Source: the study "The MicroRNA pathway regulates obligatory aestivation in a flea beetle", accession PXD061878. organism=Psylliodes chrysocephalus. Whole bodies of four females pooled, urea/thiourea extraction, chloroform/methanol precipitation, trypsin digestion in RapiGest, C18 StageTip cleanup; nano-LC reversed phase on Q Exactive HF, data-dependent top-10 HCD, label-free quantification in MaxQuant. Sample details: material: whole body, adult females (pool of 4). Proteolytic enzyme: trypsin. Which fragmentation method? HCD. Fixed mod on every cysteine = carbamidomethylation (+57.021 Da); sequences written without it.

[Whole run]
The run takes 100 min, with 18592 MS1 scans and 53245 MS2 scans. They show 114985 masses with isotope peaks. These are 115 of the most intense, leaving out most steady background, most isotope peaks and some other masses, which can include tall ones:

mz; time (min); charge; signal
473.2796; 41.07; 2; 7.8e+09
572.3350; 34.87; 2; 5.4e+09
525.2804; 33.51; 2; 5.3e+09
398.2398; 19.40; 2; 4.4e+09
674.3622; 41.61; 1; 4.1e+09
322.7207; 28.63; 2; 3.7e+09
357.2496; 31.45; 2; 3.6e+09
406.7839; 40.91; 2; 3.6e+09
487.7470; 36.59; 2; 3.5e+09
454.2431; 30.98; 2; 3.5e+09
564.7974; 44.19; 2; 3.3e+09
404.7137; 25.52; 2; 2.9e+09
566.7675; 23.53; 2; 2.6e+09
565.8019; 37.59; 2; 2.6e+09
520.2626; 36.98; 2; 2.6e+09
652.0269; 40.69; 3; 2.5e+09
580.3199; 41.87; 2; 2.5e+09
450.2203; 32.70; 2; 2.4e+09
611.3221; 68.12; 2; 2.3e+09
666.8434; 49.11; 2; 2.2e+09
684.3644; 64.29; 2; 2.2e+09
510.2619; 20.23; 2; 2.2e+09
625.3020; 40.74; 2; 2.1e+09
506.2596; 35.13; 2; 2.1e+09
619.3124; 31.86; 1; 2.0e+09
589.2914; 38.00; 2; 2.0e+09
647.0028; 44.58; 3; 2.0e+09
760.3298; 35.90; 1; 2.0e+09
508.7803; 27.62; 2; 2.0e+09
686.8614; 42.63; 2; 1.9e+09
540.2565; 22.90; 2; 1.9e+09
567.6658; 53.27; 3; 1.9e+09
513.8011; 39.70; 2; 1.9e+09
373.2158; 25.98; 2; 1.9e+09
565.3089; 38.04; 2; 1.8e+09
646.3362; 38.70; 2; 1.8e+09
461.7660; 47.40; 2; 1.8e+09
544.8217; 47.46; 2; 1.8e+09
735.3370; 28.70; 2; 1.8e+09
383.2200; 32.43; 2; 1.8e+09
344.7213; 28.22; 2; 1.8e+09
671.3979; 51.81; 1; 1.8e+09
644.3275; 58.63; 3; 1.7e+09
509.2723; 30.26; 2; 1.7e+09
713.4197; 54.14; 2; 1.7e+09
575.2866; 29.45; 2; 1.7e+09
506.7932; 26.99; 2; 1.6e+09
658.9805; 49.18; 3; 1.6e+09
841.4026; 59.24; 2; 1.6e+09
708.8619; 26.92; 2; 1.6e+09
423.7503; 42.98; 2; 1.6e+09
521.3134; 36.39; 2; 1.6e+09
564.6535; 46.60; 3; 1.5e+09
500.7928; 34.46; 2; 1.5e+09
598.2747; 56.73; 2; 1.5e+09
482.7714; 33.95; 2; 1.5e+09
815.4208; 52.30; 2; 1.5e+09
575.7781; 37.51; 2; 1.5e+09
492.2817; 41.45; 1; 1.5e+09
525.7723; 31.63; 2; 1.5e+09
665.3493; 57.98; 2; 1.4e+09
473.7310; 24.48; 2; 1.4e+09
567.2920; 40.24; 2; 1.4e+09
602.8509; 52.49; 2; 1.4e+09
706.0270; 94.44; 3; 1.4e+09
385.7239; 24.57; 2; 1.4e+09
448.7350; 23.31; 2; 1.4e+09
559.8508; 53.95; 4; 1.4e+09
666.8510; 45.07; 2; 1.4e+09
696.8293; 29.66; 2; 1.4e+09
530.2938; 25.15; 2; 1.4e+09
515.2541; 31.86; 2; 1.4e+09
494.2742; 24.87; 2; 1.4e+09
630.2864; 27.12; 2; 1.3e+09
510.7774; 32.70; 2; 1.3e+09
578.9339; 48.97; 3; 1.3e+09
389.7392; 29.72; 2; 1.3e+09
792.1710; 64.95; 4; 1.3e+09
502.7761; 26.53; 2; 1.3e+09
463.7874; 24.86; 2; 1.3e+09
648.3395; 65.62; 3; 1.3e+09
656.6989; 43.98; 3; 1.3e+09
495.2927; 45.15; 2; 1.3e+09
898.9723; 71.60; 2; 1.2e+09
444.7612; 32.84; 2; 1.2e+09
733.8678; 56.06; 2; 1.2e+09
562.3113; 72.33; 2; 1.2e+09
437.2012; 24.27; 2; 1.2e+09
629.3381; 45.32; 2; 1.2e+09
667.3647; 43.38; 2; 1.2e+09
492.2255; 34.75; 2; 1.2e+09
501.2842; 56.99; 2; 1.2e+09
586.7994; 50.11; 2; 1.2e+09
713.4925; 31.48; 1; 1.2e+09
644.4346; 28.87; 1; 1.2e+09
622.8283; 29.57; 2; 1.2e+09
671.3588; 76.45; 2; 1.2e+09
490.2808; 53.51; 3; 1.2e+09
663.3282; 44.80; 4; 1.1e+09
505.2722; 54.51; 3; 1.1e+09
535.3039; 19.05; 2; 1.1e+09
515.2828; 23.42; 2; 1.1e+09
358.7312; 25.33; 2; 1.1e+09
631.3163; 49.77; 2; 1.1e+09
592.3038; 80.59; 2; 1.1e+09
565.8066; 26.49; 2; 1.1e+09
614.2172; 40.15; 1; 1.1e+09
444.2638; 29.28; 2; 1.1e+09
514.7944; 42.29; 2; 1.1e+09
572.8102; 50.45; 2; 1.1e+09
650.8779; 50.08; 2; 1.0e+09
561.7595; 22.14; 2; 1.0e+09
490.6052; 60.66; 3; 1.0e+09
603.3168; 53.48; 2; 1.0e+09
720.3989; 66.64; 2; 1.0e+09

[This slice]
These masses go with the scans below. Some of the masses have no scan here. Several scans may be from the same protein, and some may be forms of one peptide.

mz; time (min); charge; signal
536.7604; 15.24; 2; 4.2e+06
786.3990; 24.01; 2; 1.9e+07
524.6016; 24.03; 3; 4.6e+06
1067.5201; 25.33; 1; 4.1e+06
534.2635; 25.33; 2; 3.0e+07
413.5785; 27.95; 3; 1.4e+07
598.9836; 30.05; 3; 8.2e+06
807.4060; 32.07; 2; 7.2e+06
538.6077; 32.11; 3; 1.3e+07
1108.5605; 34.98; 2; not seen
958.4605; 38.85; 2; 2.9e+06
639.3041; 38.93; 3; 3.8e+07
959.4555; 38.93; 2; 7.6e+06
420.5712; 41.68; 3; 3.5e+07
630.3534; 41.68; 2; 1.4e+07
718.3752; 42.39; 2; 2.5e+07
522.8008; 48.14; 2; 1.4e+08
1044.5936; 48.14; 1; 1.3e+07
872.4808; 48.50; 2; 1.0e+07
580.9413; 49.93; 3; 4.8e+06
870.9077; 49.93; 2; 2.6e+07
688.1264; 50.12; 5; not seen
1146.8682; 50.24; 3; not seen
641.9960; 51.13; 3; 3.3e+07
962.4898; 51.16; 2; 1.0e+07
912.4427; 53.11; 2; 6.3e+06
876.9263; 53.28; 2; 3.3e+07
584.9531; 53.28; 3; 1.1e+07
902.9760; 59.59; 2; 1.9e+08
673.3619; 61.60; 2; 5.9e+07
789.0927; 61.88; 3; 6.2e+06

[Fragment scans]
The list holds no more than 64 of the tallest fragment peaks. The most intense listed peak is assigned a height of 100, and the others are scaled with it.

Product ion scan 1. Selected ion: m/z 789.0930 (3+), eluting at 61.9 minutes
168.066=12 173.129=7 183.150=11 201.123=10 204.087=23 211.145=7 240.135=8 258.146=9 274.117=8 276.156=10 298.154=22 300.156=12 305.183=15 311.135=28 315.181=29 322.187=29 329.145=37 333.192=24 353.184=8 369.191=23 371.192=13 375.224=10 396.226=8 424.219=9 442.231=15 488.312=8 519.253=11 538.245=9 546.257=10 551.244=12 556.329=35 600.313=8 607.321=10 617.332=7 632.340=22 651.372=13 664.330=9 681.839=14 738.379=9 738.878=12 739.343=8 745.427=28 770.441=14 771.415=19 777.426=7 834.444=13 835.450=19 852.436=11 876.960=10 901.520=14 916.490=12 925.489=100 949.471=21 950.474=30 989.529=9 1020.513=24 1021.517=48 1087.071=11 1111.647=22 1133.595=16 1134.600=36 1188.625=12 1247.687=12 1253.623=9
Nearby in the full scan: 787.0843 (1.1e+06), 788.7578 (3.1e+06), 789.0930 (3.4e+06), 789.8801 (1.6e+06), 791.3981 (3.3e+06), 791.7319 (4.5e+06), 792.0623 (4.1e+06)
Peptide: LSWKPPLDDGGSPILHYIVEK as its M+1 isotope
Probability: 99%
Could also be: -
Peak annotations: y17++ = 925.49, y9++ = 556.33, b3-H2O = 369.19, y9 = 1111.65, y6-NH3 = 771.42, y7 = 901.52, y5 = 651.37, y17-H2O++ = 916.49, b2 = 201.12, y3 = 375.22, y2 = 276.16, y16++ = 876.96, y2-H2O = 258.15, b12 = 1253.62, y18++ = 989.53, y4 = 488.31, a2 = 173.13

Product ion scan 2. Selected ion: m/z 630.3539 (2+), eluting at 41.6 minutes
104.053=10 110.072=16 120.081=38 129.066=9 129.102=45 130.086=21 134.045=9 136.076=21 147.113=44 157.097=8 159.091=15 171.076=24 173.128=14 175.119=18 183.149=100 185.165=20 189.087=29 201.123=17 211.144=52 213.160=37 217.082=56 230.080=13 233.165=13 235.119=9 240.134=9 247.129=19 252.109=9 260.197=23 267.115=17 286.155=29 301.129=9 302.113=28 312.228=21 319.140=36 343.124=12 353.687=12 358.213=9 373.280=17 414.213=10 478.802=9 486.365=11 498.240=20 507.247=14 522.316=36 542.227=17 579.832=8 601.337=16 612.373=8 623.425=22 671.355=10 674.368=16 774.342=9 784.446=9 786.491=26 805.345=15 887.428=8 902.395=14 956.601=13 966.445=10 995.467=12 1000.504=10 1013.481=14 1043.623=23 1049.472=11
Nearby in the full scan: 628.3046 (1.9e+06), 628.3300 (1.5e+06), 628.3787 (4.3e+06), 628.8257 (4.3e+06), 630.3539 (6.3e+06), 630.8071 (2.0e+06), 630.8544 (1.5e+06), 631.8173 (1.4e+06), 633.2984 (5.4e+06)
Peptide: TDSGLYHILLK
Probability: 99%
Could also be: -
Peak annotations: b2 = 217.08, y1-H2O = 129.10, y1 = 147.11, y9++ = 522.32, a2 = 189.09, y6 = 786.49, y9 = 1043.62, y2 = 260.20, y5 = 623.43, y1-NH3 = 130.09, immonium Y = 136.08, y3 = 373.28, immonium H = 110.07, y8 = 956.60, b4-H2O = 343.12, y4 = 486.37, b9 = 1000.50, internal-LYH = 414.21, y8++ = 478.80, b7 = 774.34, b8 = 887.43, y10++ = 579.83

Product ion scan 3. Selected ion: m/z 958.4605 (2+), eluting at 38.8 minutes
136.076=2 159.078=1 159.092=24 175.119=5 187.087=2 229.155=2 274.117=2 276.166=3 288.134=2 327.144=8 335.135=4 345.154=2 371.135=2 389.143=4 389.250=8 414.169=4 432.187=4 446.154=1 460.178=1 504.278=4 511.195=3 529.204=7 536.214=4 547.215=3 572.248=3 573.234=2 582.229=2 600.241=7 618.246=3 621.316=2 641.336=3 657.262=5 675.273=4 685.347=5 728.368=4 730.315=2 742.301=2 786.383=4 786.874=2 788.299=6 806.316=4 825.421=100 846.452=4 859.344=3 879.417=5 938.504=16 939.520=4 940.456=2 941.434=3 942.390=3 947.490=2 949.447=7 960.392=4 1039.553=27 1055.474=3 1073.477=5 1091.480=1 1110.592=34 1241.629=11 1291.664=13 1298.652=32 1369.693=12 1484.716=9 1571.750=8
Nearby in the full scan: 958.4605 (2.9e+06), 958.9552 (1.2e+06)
Peptide: GTWSDAGMATIPSHDITR
Probability: 90%
Could also be: -
Peak annotations: y7 = 825.42, y10 = 1110.59, y12 = 1298.65, y9 = 1039.55, immonium W = 159.09, y8 = 938.50, y13 = 1369.69, y11 = 1241.63, y14 = 1484.72, b3-H2O = 327.14, y3 = 389.25, y15 = 1571.75, b5-H2O = 529.20, b6-H2O = 600.24, p-H2O++ = 949.45, b8-H2O = 788.30, b11-H2O = 1073.48, b7-H2O = 657.26, y1 = 175.12, y16++ = 879.42, y13++ = 685.35, y4 = 504.28, y15++ = 786.38, b10-H2O = 960.39, internal-WSD = 389.14, b8 = 806.32, b4 = 432.19, b7 = 675.27, y6 = 728.37, b9-H2O = 859.34, y2 = 276.17, b6 = 618.25, b5 = 547.22, y5 = 641.34, b3 = 345.15, internal-WS = 274.12, internal-WSD-H2O = 371.14, y11++ = 621.32, internal-TW = 288.13, b2 = 159.08, b11 = 1091.48

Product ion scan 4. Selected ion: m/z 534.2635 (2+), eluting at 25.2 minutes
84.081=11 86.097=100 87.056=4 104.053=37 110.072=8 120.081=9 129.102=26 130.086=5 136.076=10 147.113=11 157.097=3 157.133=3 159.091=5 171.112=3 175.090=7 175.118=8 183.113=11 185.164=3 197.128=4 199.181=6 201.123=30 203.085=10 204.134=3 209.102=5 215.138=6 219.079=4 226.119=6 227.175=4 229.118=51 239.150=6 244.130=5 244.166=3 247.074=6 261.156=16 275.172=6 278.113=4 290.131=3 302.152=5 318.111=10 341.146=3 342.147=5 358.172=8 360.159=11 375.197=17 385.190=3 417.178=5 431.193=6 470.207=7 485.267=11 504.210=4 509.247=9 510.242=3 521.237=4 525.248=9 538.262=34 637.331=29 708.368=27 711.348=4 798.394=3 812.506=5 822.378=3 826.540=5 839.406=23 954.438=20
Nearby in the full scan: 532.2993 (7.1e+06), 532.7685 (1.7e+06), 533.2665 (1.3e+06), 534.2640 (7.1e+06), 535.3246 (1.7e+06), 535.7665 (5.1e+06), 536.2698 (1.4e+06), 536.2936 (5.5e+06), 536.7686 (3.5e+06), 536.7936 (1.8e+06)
Peptide: IDMAVYNNK
Probability: 99%
Could also be: -
Peak annotations: immonium L/I = 86.10, b2 = 229.12, immonium M = 104.05, y4 = 538.26, a2 = 201.12, y5 = 637.33, y6 = 708.37, y1-H2O = 129.10, y7 = 839.41, y8 = 954.44, y3 = 375.20, y2 = 261.16, immonium K-NH3 = 84.08, b3 = 360.16, y1 = 147.11, internal-MA = 203.09, immonium Y = 136.08, internal-DMA = 318.11, y3-NH3 = 358.17, internal-MA-CO = 175.09, internal-DM = 247.07, b4 = 431.19, y1-NH3 = 130.09, y2-NH3 = 244.13, b3-H2O = 342.15, internal-MAV = 302.15, internal-DMAV = 417.18, internal-YN = 278.11, y4-NH3 = 521.24, internal-DM-CO = 219.08, immonium N = 87.06, internal-AV = 171.11, y7-NH3 = 822.38

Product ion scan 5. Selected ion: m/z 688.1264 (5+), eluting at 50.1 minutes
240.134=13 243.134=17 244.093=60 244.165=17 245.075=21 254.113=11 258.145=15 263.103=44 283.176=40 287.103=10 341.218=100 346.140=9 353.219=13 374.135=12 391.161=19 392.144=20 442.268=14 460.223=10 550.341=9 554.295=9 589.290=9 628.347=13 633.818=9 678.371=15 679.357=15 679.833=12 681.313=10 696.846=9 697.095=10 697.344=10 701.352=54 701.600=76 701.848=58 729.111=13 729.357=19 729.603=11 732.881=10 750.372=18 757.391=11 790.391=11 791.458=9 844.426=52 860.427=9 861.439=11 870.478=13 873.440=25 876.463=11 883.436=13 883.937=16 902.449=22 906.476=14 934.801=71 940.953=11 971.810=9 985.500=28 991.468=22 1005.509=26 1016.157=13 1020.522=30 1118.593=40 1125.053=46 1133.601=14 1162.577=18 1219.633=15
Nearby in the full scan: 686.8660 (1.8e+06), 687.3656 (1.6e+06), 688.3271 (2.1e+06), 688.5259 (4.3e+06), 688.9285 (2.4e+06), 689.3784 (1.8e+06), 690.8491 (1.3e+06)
Peptide: NEFDEPSSPGKPAVTDWDKDHVDLEWTPPK
Probability: 99%
Could also be: -
Peak annotations: y3 = 341.22, y25+++ = 934.80, b2 = 244.09, y22+++ = 844.43, y19++ = 1125.05, internal-FD = 263.10, internal-PGK = 283.18, y8 = 985.50, y23+++ = 873.44, y24+++ = 902.45, y16++ = 991.47, internal-EFD = 392.14, b3 = 391.16, y19+++ = 750.37, internal-LE = 243.13, y2 = 244.17, y14++ isotope = 883.94, y4 = 442.27, y14++ = 883.44, y7 = 870.48, y5 = 628.35, y27+++ = 1016.16, b3-NH3 = 374.14, y6 = 757.39, y13++ = 790.39, y15++ = 940.95, y12++ = 732.88, y14+++ = 589.29, internal-PSSPGK = 554.30, internal-PGKPAV = 550.34

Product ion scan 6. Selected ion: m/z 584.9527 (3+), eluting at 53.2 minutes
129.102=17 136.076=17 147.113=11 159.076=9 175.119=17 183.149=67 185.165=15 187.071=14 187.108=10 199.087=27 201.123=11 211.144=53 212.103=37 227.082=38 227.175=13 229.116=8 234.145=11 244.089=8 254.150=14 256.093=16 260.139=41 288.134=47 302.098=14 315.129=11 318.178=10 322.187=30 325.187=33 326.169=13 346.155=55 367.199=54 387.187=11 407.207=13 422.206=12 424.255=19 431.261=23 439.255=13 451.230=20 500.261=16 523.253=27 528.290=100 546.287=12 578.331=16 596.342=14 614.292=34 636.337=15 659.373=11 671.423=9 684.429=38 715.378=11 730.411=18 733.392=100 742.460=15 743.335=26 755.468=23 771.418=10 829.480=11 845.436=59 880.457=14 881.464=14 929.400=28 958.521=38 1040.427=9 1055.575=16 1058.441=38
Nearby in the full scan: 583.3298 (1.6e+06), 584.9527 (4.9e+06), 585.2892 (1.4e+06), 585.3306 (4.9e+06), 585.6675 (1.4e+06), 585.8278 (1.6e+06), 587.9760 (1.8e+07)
Peptide: ATVPNLVEGEEYEFR
Probability: 99%
Could also be: -
Peak annotations: y8 = 1058.44, y4 = 614.29, y2 = 322.19, y7 = 929.40, y5 = 743.34, y3 = 451.23, immonium Y = 136.08, y1 = 175.12, b6-H2O = 578.33, b3-H2O = 254.15, b9 = 881.46, b6 = 596.34, y8-H2O = 1040.43
Likely also present: LPIDALDLGNK (2+, m/z 584.83): y1 = 147.11, b2 = 211.14, y3 = 318.18, y4 = 431.26, b4 = 439.26, y5 = 546.29, y6 = 659.37, y7 = 730.41, y8 = 845.44, y9 = 958.52, y10 = 1055.58

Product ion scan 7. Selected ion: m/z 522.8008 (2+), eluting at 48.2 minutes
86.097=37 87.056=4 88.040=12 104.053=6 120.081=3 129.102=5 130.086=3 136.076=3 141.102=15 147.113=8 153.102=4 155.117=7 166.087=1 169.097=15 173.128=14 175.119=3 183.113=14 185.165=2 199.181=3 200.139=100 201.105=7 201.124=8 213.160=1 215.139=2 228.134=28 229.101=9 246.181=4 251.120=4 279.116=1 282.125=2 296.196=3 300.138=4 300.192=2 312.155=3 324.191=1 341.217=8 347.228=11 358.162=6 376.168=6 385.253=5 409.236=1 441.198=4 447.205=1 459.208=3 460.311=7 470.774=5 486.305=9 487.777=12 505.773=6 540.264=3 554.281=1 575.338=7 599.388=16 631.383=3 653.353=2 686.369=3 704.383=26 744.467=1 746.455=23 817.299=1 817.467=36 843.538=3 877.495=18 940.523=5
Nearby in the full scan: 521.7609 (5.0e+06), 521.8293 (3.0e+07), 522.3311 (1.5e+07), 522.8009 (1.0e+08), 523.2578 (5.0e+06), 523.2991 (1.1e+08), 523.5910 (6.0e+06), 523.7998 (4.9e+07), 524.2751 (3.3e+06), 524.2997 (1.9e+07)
Peptide: NLLEDITVK
Probability: 99%
Could also be: -
Peak annotations: a2 = 200.14, immonium L/I = 86.10, y7 = 817.47, b2 = 228.13, y6 = 704.38, internal-TV-H2O = 183.11, internal-TV-CO = 173.13, immonium D = 88.04, y3 = 347.23, b3 = 341.22, y1 = 147.11, internal-TV = 201.12, y5 = 575.34, y4 = 460.31, internal-LED = 358.16, y1-H2O = 129.10, y2 = 246.18, a1 = 87.06, internal-EDIT = 459.21, y1-NH3 = 130.09, y6-H2O = 686.37, internal-IT = 215.14, b3-NH3 = 324.19, y7++ = 409.24

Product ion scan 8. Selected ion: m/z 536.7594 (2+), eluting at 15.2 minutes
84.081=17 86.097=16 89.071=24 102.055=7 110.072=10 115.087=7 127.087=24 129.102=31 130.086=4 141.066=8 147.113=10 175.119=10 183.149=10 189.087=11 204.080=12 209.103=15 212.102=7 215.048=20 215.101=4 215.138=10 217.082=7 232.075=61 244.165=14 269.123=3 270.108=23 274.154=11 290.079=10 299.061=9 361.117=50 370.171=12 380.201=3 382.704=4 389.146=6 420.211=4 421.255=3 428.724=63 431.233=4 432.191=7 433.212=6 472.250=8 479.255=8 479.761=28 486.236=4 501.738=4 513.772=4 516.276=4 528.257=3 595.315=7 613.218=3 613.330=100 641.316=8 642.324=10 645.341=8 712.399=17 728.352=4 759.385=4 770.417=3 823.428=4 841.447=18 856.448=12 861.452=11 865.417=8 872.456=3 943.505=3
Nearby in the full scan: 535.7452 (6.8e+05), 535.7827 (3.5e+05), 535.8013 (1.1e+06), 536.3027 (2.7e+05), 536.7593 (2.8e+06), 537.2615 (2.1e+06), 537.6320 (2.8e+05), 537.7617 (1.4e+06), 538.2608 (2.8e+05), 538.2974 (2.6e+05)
Peptide: ACEVPGNTPK
Probability: 99%
Could also be: -
Peak annotations: y6 = 613.33, b2 = 232.08, b3 = 361.12, y1-H2O = 129.10, y8 = 841.45, y7 = 712.40, immonium K-NH3 = 84.08, y2 = 244.17, a2 = 204.08, internal-PGNT = 370.17, y1 = 147.11, y6-H2O = 595.32, immonium E = 102.06, internal-CEV = 389.15, y8-H2O = 823.43, y1-NH3 = 130.09, y5 = 516.28, internal-PGN = 269.12

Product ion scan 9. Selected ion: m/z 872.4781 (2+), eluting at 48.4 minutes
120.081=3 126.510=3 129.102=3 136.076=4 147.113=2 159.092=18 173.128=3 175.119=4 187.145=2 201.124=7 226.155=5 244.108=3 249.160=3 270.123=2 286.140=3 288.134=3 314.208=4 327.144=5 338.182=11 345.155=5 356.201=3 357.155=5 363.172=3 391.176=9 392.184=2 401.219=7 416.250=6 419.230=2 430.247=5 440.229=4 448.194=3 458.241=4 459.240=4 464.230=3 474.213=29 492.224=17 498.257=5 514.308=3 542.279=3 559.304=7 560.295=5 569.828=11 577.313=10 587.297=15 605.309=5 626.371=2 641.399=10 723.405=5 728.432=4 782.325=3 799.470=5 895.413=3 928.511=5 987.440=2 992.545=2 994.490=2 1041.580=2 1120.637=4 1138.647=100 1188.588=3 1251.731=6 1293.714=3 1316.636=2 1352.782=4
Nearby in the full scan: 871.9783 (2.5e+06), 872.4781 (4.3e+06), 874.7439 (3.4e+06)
Peptide: FGWTIPIEASPKPTAK as its M+1 isotope
Probability: 99%
Could also be: -
Peak annotations: y11 = 1138.65, b4-H2O = 474.21, immonium W = 159.09, b4 = 492.22, b5-H2O = 587.30, y11++ = 569.83, a5 = 577.31, y6 = 641.40, b3 = 391.18, internal-WTI = 401.22, y2-NH3 = 201.12, y4 = 416.25, y12 = 1251.73, y8 = 799.47, internal-GWT = 345.16, b5 = 605.31, internal-PK = 226.16, internal-PIEAS = 498.26, internal-GWT-H2O = 327.14, y9 = 928.51, y13 = 1352.78, y7 = 728.43, y11-H2O = 1120.64, internal-GWTI = 458.24, internal-GW = 244.11, immonium F = 120.08, a4 = 464.23, y1-H2O = 129.10, internal-WT = 288.13, internal-WT-H2O = 270.12, y12++ = 626.37, y1 = 147.11

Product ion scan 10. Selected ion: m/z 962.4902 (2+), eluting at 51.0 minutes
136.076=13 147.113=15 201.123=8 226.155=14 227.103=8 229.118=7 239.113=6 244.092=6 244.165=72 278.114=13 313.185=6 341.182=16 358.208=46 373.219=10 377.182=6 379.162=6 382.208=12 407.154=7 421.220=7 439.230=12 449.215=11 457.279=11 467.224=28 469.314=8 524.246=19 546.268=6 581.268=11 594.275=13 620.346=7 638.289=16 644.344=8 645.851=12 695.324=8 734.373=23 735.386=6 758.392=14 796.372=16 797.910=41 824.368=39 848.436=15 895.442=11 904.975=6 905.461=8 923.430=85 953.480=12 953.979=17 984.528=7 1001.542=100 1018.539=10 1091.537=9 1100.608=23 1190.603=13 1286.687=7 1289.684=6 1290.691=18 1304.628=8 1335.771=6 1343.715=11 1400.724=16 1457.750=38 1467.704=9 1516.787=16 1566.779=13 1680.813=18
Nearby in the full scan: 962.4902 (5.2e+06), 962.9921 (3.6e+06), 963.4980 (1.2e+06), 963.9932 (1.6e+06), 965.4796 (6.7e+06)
Peptide: DLTHGGGWVPAVNYVNPK
Probability: 99%
Could also be: -
Peak annotations: y9 = 1001.54, b9 = 923.43, y2 = 244.17, y3 = 358.21, y15++ = 797.91, b8 = 824.37, y14 = 1457.75, b4 = 467.22, y6 = 734.37, y10 = 1100.61, b5 = 524.25, b16 = 1680.81, p-NH3++ = 953.98, b7 = 638.29, y3-NH3 = 341.18, a8 = 796.37, y13 = 1400.72, y1 = 147.11, y16++ = 848.44, y2-H2O = 226.16, immonium Y = 136.08, internal-NY = 278.11, b12 = 1190.60, b15 = 1566.78, a4 = 439.23, p-H2O++ = 953.48, internal-PAVN = 382.21, a9 = 895.44, b4-H2O = 449.22, b6 = 581.27, y4 = 457.28, y12 = 1343.72, b11 = 1091.54, b14 = 1467.70, b13 = 1304.63, a2 = 201.12, internal-PAVNYV = 644.34, y11 = 1286.69, b2 = 229.12, y5 = 620.35, internal-VNY = 377.18, y17++ = 904.98, b11++ = 546.27, internal-TH = 239.11

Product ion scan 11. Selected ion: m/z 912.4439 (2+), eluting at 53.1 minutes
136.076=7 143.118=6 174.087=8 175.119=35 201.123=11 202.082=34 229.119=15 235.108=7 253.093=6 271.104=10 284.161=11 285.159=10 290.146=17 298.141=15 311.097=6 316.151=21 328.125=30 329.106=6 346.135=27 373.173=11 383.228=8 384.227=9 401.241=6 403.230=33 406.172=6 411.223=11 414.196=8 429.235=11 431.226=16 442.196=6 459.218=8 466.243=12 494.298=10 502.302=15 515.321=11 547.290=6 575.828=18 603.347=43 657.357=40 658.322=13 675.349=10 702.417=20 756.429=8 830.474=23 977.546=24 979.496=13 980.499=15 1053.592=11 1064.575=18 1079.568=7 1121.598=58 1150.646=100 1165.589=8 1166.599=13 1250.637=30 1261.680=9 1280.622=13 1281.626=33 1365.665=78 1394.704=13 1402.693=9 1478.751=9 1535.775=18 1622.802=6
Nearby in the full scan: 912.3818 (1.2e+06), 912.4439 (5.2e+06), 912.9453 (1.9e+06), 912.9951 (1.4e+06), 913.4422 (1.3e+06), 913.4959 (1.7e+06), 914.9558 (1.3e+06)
Peptide: NSSGIDEGSFQVTVLDR
Probability: 99%
Could also be: -
Peak annotations: y12 = 1365.67, y10 = 1121.60, y5 = 603.35, y1 = 175.12, b2 = 202.08, y3 = 403.23, y11 = 1250.64, b4-H2O = 328.13, b4 = 346.14, y8 = 977.55, y7 = 830.47, y6 = 702.42, y14 = 1535.78, y9 = 1064.58, y2 = 290.15, a5 = 431.23, internal-ID = 229.12, y4 = 502.30, internal-TVLD = 429.24, internal-VT = 201.12, internal-SGID = 373.17, b3-H2O = 271.10, y13 = 1478.75, b5 = 459.22, a2 = 174.09, internal-SF = 235.11, b5-NH3 = 442.20, b4-NH3 = 329.11, y15 = 1622.80

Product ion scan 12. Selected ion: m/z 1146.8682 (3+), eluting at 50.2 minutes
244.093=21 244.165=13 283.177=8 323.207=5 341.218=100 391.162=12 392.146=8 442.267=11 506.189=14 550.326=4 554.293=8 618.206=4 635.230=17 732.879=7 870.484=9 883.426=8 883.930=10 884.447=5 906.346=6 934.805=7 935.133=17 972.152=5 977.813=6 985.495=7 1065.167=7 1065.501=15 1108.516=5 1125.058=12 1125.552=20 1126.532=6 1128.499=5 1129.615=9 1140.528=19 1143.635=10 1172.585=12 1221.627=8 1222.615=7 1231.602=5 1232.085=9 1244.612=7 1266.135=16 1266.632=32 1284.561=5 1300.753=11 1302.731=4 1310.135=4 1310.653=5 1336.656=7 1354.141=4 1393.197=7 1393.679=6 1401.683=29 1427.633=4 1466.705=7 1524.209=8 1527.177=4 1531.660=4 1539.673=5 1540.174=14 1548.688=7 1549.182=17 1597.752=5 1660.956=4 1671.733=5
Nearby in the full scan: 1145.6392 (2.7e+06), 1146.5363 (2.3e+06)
Peptide: NEFDEPSSPGKPAVTDWDKDHVDLEWTPPK as its M+2 isotope
Probability: 99%
Could also be: -
Peak annotations: y3 = 341.22, y22++ isotope = 1266.63, y25++ = 1401.68, b2 = 244.09, y19++ isotope = 1125.55, p-NH3+++ = 1140.53, b27++ isotope = 1549.18, b5 = 635.23, y22++ = 1266.14, b27-NH3++ = 1540.17, b4 = 506.19, y2 = 244.17, b3 = 391.16, y19++ = 1125.06, y4 = 442.27, y14++ isotope = 883.93, internal-EFD = 392.15, y10 = 1221.63, internal-PGK = 283.18, internal-PSSPGK = 554.29, y14++ = 883.43, b27++ = 1548.69, y12++ = 732.88, y8 = 985.50, y11 = 1336.66, b8 = 906.35, b16 = 1671.73, y3-H2O = 323.21, b5-NH3 = 618.21

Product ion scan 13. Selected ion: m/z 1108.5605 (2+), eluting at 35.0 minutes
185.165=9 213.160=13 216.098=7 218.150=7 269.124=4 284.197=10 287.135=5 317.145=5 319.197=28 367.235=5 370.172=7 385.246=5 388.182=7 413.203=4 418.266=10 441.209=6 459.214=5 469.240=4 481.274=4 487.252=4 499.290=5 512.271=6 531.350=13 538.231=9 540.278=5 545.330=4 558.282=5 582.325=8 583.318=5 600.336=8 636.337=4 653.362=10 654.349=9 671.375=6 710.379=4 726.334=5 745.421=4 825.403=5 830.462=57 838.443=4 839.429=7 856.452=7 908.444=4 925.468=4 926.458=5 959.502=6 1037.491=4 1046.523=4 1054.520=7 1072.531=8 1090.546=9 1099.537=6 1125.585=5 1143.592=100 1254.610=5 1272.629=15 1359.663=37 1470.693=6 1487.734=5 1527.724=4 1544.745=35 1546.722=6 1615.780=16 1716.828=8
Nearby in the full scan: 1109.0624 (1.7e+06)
Peptide: VIATNTAGQSEPSEPSDLVTAK as its M+1 isotope
Probability: 99%
Could also be: -
Peak annotations: y11 = 1143.59, y8 = 830.46, y13 = 1359.66, y15 = 1544.75, y3 = 319.20, y16 = 1615.78, y12 = 1272.63, b2 = 213.16, y5 = 531.35, y4 = 418.27, b3 = 284.20, b7-H2O = 653.36, a2 = 185.17, b7-NH3 = 654.35, y17 = 1716.83, b6 = 600.34, b11 = 1072.53, b6-H2O = 582.33, b9-NH3 = 839.43, internal-TN = 216.10, y2 = 218.15, b9 = 856.45, b11-H2O = 1054.52, internal-ATNT = 388.18, y9 = 959.50, internal-PSDLV = 512.27, b7 = 671.38, p-NH3++ = 1099.54, y14-NH3 = 1470.69, b4 = 385.25, y12-H2O = 1254.61, b10-NH3 = 926.46, b4-H2O = 367.24, y14 = 1487.73, y11-H2O = 1125.59, internal-ATN = 287.14, b5 = 499.29, internal-TNT = 317.15, b5-H2O = 481.27, b9-H2O = 838.44, y15-NH3 = 1527.72, b10-H2O = 925.47, internal-PSDL = 413.20, internal-ATN-H2O = 269.12, b8-H2O = 710.38

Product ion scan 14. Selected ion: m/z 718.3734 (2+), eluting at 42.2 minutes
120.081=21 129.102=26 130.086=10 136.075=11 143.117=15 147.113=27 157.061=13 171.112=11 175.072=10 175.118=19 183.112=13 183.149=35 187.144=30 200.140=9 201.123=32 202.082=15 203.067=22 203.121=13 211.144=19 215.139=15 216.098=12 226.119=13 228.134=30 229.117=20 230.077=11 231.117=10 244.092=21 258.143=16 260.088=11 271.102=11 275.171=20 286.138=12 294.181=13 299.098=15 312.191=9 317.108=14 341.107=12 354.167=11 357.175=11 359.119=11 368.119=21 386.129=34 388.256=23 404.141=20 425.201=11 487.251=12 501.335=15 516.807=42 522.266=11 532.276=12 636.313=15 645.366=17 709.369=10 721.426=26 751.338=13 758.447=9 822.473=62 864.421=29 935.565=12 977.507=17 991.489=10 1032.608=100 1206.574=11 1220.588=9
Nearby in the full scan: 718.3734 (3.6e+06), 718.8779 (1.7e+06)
Peptide: SDGGSPITGYIIQK
Probability: 99%
Could also be: -
Peak annotations: y9 = 1032.61, y7 = 822.47, y9++ = 516.81, internal-PI-CO = 183.15, b5-H2O = 386.13, internal-IT-CO = 187.14, y1 = 147.11, y6 = 721.43, y1-H2O = 129.10, y3 = 388.26, b2 = 203.07, y2 = 275.17, b5 = 404.14, internal-PI = 211.14, internal-PITGYI = 645.37, y2-NH3 = 258.14, b4-H2O = 299.10, internal-GGS = 202.08, y4 = 501.34, internal-IT = 215.14, b4 = 317.11, internal-PIT-H2O = 294.18, y8 = 935.57, internal-PITGY = 532.28, immonium Y = 136.08, internal-DGG = 230.08, b3 = 260.09, y1-NH3 = 130.09, a2 = 175.07, p-H2O++ = 709.37, internal-PIT = 312.19

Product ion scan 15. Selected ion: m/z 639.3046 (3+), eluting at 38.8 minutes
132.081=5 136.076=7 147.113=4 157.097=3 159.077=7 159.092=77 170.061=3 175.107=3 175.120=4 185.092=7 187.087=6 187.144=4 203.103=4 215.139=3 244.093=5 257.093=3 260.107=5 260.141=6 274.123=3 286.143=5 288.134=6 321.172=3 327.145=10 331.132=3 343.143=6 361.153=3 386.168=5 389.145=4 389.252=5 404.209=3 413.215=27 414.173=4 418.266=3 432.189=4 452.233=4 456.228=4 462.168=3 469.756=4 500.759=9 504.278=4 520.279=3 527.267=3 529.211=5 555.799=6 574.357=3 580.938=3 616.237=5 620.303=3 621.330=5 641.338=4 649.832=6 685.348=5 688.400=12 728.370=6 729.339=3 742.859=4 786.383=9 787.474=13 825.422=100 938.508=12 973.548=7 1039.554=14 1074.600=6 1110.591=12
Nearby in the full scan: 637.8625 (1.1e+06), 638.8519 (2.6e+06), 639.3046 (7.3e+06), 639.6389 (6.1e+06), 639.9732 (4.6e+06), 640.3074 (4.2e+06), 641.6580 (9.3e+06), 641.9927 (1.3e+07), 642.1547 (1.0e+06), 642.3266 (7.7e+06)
The same neutral mass as scan 3, in a different charge state and at about the same time. Recurring here: scan 3's y5, y6, y7, y8, y9, y10, y13++ and y15++.
Peptide: GTWSDAGMATIPSHDITR
Probability: 99%
Could also be: -
Peak annotations: y7 = 825.42, immonium W = 159.09, y7++ = 413.22, y9 = 1039.55, y10 = 1110.59, y8 = 938.51, b3-H2O = 327.15, y15++ = 786.38, b2 = 159.08, internal-PS = 185.09, internal-TW = 288.13, y10++ = 555.80, internal-TW-CO = 260.14, y12++ = 649.83, y6 = 728.37, y13++ = 685.35, y3 = 389.25, internal-DAG = 244.09, internal-AGM = 260.11, y4 = 504.28, internal-TI-CO = 187.14, y14++ = 742.86, y8++ = 469.76, b4 = 432.19, y1 = 175.12, y5 = 641.34, internal-WSD = 389.15, internal-GMAT = 361.15, y5++ = 321.17, internal-TI = 215.14, y9++ = 520.28, internal-PS-CO = 157.10, y7-H2O++ = 404.21
Likely also present: TTTWVNGVSALK (2+, m/z 638.85): y1 = 147.11, b2 = 203.10, y4 = 418.27, y6 = 574.36, y7 = 688.40, y9 = 973.55, y10 = 1074.60

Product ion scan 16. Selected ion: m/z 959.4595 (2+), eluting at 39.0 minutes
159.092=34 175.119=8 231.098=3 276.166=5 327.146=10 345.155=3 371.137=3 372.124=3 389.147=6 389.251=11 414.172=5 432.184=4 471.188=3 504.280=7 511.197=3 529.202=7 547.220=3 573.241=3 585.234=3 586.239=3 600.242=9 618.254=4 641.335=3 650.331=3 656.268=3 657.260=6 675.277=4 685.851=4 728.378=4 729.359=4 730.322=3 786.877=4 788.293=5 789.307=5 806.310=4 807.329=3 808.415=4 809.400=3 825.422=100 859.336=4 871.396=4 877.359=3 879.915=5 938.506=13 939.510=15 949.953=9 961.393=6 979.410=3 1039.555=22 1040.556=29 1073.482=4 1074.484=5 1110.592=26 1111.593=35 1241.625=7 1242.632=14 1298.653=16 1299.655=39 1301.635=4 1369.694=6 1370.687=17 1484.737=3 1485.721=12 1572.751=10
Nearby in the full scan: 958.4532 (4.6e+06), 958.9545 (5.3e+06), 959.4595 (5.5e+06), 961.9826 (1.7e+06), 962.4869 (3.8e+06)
Peptide: GTWSDAGMATIPSHDITR as its M+2 isotope
Probability: 99%
Could also be: -
Peak annotations: y7 = 825.42, y12 isotope = 1299.66, y10 isotope = 1111.59, immonium W = 159.09, y9 isotope = 1040.56, y10 = 1110.59, y9 = 1039.56, y13 isotope = 1370.69, y12 = 1298.65, y8 isotope = 939.51, y11 isotope = 1242.63, y8 = 938.51, y3 = 389.25, b3-H2O = 327.15, p-NH3++ = 949.95, b6-H2O = 600.24, y1 = 175.12, y11 = 1241.63, y4 = 504.28, b5-H2O = 529.20, internal-WSD = 389.15, y13 = 1369.69, b7-H2O = 657.26, y2 = 276.17, b4-H2O = 414.17, b11-H2O isotope = 1074.48, b8-H2O = 788.29, b8 = 806.31, b4 = 432.18, b9-H2O = 859.34, y6 = 728.38, b7 = 675.28, b17++ = 871.40, b11-H2O = 1073.48, b6 = 618.25, b5 = 547.22, y14 = 1484.74, b9 = 877.36, internal-WSD-H2O = 371.14, b3 = 345.16, y5 = 641.34

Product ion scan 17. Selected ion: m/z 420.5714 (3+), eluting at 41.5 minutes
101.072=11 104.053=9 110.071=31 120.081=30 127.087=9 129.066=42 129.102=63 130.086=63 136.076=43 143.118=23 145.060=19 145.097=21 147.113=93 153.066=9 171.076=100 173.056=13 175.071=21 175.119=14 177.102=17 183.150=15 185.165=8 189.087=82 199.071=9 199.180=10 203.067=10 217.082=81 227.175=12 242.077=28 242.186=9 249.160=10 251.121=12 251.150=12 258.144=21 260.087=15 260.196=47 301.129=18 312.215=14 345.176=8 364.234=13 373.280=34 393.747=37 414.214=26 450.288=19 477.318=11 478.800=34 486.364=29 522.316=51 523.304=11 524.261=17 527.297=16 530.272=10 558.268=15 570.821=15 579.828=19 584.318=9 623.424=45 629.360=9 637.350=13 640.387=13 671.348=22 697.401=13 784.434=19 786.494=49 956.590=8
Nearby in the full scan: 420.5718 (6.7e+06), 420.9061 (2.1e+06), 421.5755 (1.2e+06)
The same neutral mass as scan 2, in a different charge state and at about the same time. Recurring here: scan 2's y3, y4, y5, y6, y8, y8++, y9++ and y10++.
Peptide: TDSGLYHILLK
Probability: 99%
Could also be: -
Peak annotations: y1 = 147.11, a2 = 189.09, b2 = 217.08, y1-H2O = 129.10, y1-NH3 = 130.09, y9++ = 522.32, y6 = 786.49, y2 = 260.20, y5 = 623.42, immonium Y = 136.08, y6++ = 393.75, y3 = 373.28, y8++ = 478.80, immonium H = 110.07, y4 = 486.36, internal-DSG-H2O = 242.08, internal-LYH = 414.21, internal-DS-CO = 175.07, internal-SGL = 258.14, y10++ = 579.83, internal-SG = 145.06, y7++ = 450.29, internal-YH = 301.13, internal-LYHI = 527.30, internal-DSG = 260.09, y10-H2O++ = 570.82, y5++ = 312.22, internal-HIL = 364.23, internal-IL = 227.18, internal-HI = 251.15, internal-HILL = 477.32, internal-DS = 203.07, internal-IL-CO = 199.18, y2-H2O = 242.19, b2-H2O = 199.07, y8 = 956.59

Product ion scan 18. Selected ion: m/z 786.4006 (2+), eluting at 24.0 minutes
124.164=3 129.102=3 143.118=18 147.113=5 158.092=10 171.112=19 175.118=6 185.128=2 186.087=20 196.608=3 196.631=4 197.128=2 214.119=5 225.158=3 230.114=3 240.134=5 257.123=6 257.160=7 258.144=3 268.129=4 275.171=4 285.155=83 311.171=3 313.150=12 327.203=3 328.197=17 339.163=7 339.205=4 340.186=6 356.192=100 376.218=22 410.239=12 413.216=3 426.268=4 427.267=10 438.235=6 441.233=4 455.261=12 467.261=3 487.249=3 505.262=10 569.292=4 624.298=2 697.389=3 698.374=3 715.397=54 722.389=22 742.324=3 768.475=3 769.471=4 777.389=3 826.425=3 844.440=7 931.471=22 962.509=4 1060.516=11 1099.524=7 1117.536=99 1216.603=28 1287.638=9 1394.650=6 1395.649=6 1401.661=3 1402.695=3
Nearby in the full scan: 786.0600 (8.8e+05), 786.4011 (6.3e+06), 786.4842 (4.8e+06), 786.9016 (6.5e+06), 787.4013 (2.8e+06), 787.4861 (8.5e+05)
Peptide: AVNAVGESEPLETQK
Probability: 99%
Could also be: -
Peak annotations: b4 = 356.19, y10 = 1117.54, b3 = 285.16, y6 = 715.40, y11 = 1216.60, y8 = 931.47, y3 = 376.22, internal-NA = 186.09, b2 = 171.11, a2 = 143.12, a4 = 328.20, b5 = 455.26, y9 = 1060.52, internal-NA-CO = 158.09, y4 = 505.26, a5 = 427.27, y12 = 1287.64, a3 = 257.16, y7 = 844.44, y10-H2O = 1099.52, b4-NH3 = 339.16, b5-NH3 = 438.24, internal-EPL = 340.19, internal-VN = 214.12, y1 = 147.11, y2 = 275.17, b3-NH3 = 268.13, internal-PLETQ = 569.29, internal-PLET = 441.23, y1-H2O = 129.10, y2-NH3 = 258.14, y6-H2O = 697.39, p-H2O++ = 777.39, y7-H2O = 826.43, y4-H2O = 487.25, y6-NH3 = 698.37, internal-TQ = 230.11, b7-NH3 = 624.30

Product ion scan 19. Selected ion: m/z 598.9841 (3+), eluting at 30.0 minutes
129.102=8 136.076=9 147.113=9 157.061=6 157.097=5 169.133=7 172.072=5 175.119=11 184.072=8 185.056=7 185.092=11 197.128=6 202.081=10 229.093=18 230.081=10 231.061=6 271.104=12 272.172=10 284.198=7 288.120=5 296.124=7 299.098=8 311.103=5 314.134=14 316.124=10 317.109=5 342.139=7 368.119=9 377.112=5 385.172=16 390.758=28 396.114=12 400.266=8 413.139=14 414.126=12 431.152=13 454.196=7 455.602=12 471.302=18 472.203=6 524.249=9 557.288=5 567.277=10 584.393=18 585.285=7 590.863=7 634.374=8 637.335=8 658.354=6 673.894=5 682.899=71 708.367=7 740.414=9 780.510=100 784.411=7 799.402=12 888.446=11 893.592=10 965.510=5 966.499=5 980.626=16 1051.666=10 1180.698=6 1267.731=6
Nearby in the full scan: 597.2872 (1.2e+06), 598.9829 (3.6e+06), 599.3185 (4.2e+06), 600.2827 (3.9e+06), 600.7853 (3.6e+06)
Peptide: GGNSDPSEASLPVIAKPR
Probability: 99%
Could also be: -
Peak annotations: y7 = 780.51, y13++ = 682.90, y7++ = 390.76, b3 = 229.09, y5 = 584.39, y4 = 471.30, y9 = 980.63, internal-PSEA = 385.17, b5-H2O = 413.14, internal-PSE = 314.13, b5 = 431.15, b5-NH3 = 414.13, internal-PS = 185.09, y1 = 175.12, y8 = 893.59, y10 = 1051.67, internal-NS = 202.08, y2 = 272.17, b4 = 316.12, y14++ = 740.41, y12++ = 634.37, internal-NS-H2O = 184.07, b4-NH3 = 299.10, y3 = 400.27, internal-PSEASL = 585.29, internal-PSE-H2O = 296.12, internal-PV-CO = 169.13, y11++ = 590.86, internal-VIA = 284.20, y12 = 1267.73, internal-PSEAS = 472.20, internal-PV = 197.13, y11 = 1180.70, internal-GN = 172.07, internal-SEA = 288.12, internal-NSD = 317.11, internal-PS-CO = 157.10, y13-H2O++ = 673.89

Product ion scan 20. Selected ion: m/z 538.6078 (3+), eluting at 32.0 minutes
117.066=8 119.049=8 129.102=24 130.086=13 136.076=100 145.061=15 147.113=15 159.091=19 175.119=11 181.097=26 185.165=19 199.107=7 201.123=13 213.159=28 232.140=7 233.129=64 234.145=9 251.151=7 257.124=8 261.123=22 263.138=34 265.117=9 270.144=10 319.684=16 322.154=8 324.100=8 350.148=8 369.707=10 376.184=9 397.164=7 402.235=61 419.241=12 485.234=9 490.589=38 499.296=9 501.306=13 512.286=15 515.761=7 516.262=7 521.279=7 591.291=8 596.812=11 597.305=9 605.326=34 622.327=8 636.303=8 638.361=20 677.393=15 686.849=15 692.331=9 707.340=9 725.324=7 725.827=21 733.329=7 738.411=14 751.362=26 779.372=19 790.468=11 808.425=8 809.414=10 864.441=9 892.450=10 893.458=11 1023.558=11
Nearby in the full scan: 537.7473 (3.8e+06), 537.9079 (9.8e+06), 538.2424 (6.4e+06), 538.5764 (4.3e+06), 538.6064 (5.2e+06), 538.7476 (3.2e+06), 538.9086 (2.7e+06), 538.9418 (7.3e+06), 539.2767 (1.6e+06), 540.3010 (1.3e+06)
Peptide: GSPYWTNAVHVPASK
Probability: 99%
Could also be: -
Peak annotations: immonium Y = 136.08, internal-PY-CO = 233.13, y4 = 402.24, y13+++ = 490.59, y11++ = 605.33, y1-H2O = 129.10, internal-PY = 261.12, y6 = 638.36, immonium W = 159.09, y6++ = 319.68, y12++ = 686.85, y10++ = 512.29, y1 = 147.11, b2 = 145.06, y5 = 501.31, y1-NH3 = 130.09, y11-NH3++ = 596.81, y10 = 1023.56, y8-H2O = 790.47, y2 = 234.15, a2 = 117.07, internal-YW = 350.15, internal-YW-CO = 322.15, internal-PYWTNA = 733.33, y5++ = 251.15

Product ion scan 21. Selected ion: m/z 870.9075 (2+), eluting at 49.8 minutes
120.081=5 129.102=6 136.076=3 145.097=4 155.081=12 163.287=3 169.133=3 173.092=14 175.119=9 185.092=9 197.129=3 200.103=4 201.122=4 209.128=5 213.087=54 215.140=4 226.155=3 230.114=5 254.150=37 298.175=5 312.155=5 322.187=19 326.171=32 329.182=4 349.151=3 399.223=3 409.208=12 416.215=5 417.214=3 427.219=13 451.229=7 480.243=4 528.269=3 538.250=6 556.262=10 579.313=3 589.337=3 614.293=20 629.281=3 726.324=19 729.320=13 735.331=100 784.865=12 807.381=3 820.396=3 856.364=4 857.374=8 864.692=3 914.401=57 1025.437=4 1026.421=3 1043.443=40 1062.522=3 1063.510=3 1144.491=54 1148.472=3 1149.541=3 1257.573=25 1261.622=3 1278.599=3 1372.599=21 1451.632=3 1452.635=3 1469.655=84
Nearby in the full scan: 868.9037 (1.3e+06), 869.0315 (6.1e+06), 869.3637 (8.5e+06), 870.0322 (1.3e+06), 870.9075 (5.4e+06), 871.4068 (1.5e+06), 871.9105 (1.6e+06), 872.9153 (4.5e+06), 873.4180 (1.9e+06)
Peptide: ATVPDLTEGQDYEFR
Probability: 99%
Could also be: -
Peak annotations: y12++ = 735.33, y12 = 1469.66, y7 = 914.40, internal-PD = 213.09, y9 = 1144.49, y8 = 1043.44, b3-H2O = 254.15, internal-PDL = 326.17, y10 = 1257.57, y11 = 1372.60, y4 = 614.29, y2 = 322.19, y12-H2O++ = 726.32, b2 = 173.09, y5 = 729.32, internal-PDLT = 427.22, b2-H2O = 155.08, y13++ = 784.87, internal-PDLTE = 556.26, y1 = 175.12, internal-PD-CO = 185.09, y6 = 857.37, y3 = 451.23, internal-TVP = 298.18, internal-VPD = 312.16, immonium F = 120.08, a2 = 145.10, internal-TV = 201.12, internal-LT = 215.14, y8-H2O = 1025.44, immonium Y = 136.08, y12-NH3 = 1452.64, internal-VP = 197.13, b6-H2O = 579.31, internal-VP-CO = 169.13, y12-H2O = 1451.63, y8-NH3 = 1026.42

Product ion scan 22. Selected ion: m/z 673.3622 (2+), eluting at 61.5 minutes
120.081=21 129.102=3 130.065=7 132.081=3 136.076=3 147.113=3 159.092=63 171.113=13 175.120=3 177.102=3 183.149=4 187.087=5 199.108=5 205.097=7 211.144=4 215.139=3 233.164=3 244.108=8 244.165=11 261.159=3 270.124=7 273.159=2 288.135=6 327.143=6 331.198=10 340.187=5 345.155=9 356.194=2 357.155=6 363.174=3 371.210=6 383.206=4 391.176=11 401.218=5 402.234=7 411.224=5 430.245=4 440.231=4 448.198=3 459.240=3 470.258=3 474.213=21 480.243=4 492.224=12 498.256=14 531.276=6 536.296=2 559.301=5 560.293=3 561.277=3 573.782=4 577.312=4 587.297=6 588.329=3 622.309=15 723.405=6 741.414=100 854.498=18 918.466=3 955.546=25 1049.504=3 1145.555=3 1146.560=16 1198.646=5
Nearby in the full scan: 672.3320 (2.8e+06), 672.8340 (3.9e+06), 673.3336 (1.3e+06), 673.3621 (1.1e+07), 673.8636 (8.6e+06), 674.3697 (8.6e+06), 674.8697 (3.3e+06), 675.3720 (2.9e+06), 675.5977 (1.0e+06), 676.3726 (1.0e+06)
Peptide: FGWTIPIEASPK
Probability: 99%
Could also be: -
Peak annotations: y7 = 741.41, immonium W = 159.09, y9 = 955.55, immonium F = 120.08, b4-H2O = 474.21, y8 = 854.50, internal-PIEAS = 498.26, b4 = 492.22, b3 = 391.18, y2 = 244.17, y3 = 331.20, internal-GWT = 345.16, internal-GW = 244.11, internal-WT-H2O = 270.12, y4 = 402.23, b2 = 205.10, y7-H2O = 723.41, internal-WT = 288.14, internal-GWT-H2O = 327.14, b5-H2O = 587.30, y7++ = 371.21, y5 = 531.28, internal-PIE = 340.19, internal-PIEA = 411.22, y11 = 1198.65, internal-WTI = 401.22, b2-H2O = 187.09, internal-IP-CO = 183.15, internal-IP = 211.14, internal-WTI-H2O = 383.21, a2 = 177.10, y1-H2O = 129.10, y1 = 147.11, internal-TI = 215.14

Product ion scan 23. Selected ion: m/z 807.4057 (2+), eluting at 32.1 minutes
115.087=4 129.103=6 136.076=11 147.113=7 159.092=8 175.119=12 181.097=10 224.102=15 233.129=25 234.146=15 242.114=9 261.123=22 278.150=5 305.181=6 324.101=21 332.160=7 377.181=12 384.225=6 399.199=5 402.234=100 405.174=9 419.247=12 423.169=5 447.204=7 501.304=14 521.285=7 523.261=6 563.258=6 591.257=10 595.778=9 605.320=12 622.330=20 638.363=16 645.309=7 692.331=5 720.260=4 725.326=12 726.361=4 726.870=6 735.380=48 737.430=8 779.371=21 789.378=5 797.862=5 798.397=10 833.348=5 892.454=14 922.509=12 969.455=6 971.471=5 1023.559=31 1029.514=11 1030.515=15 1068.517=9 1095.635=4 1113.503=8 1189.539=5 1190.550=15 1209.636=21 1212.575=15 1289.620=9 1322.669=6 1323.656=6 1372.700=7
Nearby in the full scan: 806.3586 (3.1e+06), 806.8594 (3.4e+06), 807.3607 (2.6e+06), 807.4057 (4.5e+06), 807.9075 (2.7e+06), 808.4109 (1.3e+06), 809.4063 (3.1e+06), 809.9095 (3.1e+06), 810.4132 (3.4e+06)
The same neutral mass as scan 20, in a different charge state and at about the same time. Recurring here: that scan's y1, y2, y4, y5, y6, y10 and y11++.
Peptide: GSPYWTNAVHVPASK
Probability: 99%
Could also be: -
Peak annotations: y4 = 402.23, y13++ = 735.38, y10 = 1023.56, internal-PY-CO = 233.13, internal-PY = 261.12, y11 = 1209.64, y6 = 638.36, y2 = 234.15, b3-H2O = 224.10, b11 = 1212.58, y5 = 501.30, y9 = 922.51, y11++ = 605.32, a4 = 377.18, immonium Y = 136.08, p-H2O++ = 798.40, b5 = 591.26, b4 = 405.17, b3 = 242.11, immonium W = 159.09, y7 = 737.43, b10 = 1113.50, y12 = 1372.70, internal-PYW = 447.20, y1 = 147.11, y13-NH3++ = 726.87, y3 = 305.18, y4-H2O = 384.23, y1-H2O = 129.10, a5 = 563.26
Likely also present: YCVCHLSTGDMLR (2+, m/z 806.36): y1 = 175.12, b2 = 324.10, b3 = 423.17, b5 = 720.26, y7 = 779.37, b6 = 833.35, y8 = 892.45, y9 = 1029.51, y10 = 1189.54

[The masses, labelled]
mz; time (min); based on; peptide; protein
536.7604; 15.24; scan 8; ACEVPGNTPK; non-specific serine/threonine protein kinase (A0A9P0CR31)
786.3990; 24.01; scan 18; AVNAVGESEPLETQK; non-specific serine/threonine protein kinase (A0A9P0CR31)
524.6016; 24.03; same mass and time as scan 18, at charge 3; AVNAVGESEPLETQK; non-specific serine/threonine protein kinase (A0A9P0CR31)
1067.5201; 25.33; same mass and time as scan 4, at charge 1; IDMAVYNNK; non-specific serine/threonine protein kinase (A0A9P0CR31)
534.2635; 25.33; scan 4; IDMAVYNNK; non-specific serine/threonine protein kinase (A0A9P0CR31)
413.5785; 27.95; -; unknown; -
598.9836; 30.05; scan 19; GGNSDPSEASLPVIAKPR; non-specific serine/threonine protein kinase (A0A9P0CR31)
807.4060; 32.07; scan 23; GSPYWTNAVHVPASK; non-specific serine/threonine protein kinase (A0A9P0CR31)
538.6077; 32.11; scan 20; GSPYWTNAVHVPASK; non-specific serine/threonine protein kinase (A0A9P0CR31)
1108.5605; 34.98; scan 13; VIATNTAGQSEPSEPSDLVTAK as its M+1 isotope; non-specific serine/threonine protein kinase (A0A9P0CR31)
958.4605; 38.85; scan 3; GTWSDAGMATIPSHDITR; non-specific serine/threonine protein kinase (A0A9P0CR31)
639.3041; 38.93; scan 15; GTWSDAGMATIPSHDITR; non-specific serine/threonine protein kinase (A0A9P0CR31)
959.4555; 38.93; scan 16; GTWSDAGMATIPSHDITR as its M+2 isotope; non-specific serine/threonine protein kinase (A0A9P0CR31)
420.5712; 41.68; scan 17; TDSGLYHILLK; non-specific serine/threonine protein kinase (A0A9P0CR31)
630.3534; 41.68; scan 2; TDSGLYHILLK; non-specific serine/threonine protein kinase (A0A9P0CR31)
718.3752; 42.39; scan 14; SDGGSPITGYIIQK; non-specific serine/threonine protein kinase (A0A9P0CR31)
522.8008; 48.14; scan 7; NLLEDITVK; non-specific serine/threonine protein kinase (A0A9P0CR31)
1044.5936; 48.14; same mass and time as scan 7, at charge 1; NLLEDITVK; non-specific serine/threonine protein kinase (A0A9P0CR31)
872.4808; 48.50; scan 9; FGWTIPIEASPKPTAK as its M+1 isotope; non-specific serine/threonine protein kinase (A0A9P0CR31)
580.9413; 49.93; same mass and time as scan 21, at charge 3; ATVPDLTEGQDYEFR; non-specific serine/threonine protein kinase (A0A9P0CR31)
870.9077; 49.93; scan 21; ATVPDLTEGQDYEFR; non-specific serine/threonine protein kinase (A0A9P0CR31)
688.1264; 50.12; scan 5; NEFDEPSSPGKPAVTDWDKDHVDLEWTPPK; non-specific serine/threonine protein kinase (A0A9P0CR31)
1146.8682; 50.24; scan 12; NEFDEPSSPGKPAVTDWDKDHVDLEWTPPK as its M+2 isotope; non-specific serine/threonine protein kinase (A0A9P0CR31)
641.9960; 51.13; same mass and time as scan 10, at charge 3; DLTHGGGWVPAVNYVNPK; non-specific serine/threonine protein kinase (A0A9P0CR31)
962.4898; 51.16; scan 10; DLTHGGGWVPAVNYVNPK; non-specific serine/threonine protein kinase (A0A9P0CR31)
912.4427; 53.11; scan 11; NSSGIDEGSFQVTVLDR; non-specific serine/threonine protein kinase (A0A9P0CR31)
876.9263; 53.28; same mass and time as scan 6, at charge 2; ATVPNLVEGEEYEFR; non-specific serine/threonine protein kinase (A0A9P0CR31)
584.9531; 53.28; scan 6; ATVPNLVEGEEYEFR; non-specific serine/threonine protein kinase (A0A9P0CR31)
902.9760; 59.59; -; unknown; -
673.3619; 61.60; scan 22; FGWTIPIEASPK; non-specific serine/threonine protein kinase (A0A9P0CR31)
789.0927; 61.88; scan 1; LSWKPPLDDGGSPILHYIVEK as its M+1 isotope; non-specific serine/threonine protein kinase (A0A9P0CR31)

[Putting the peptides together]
- Scans 1, 2, 3, 4, 5, 6, 7, 8, 9, 10, 11, 12, 13, 14, 15, 16, 17, 18, 19, 20, 21, 22 and 23: 18 peptides of non-specific serine/threonine protein kinase (PSYICH_LOCUS4557, A0A9P0CR31). These scans cover residues 5475-5499, 5506-5523, 5532-5540, 5545-5560, 5574-5582, 5640-5660, 5666-5683, 5696-5710, 5716-5759, 5763-5777, 5780-5816, 5887-5914 and 5956-5973 of its 8904 residues.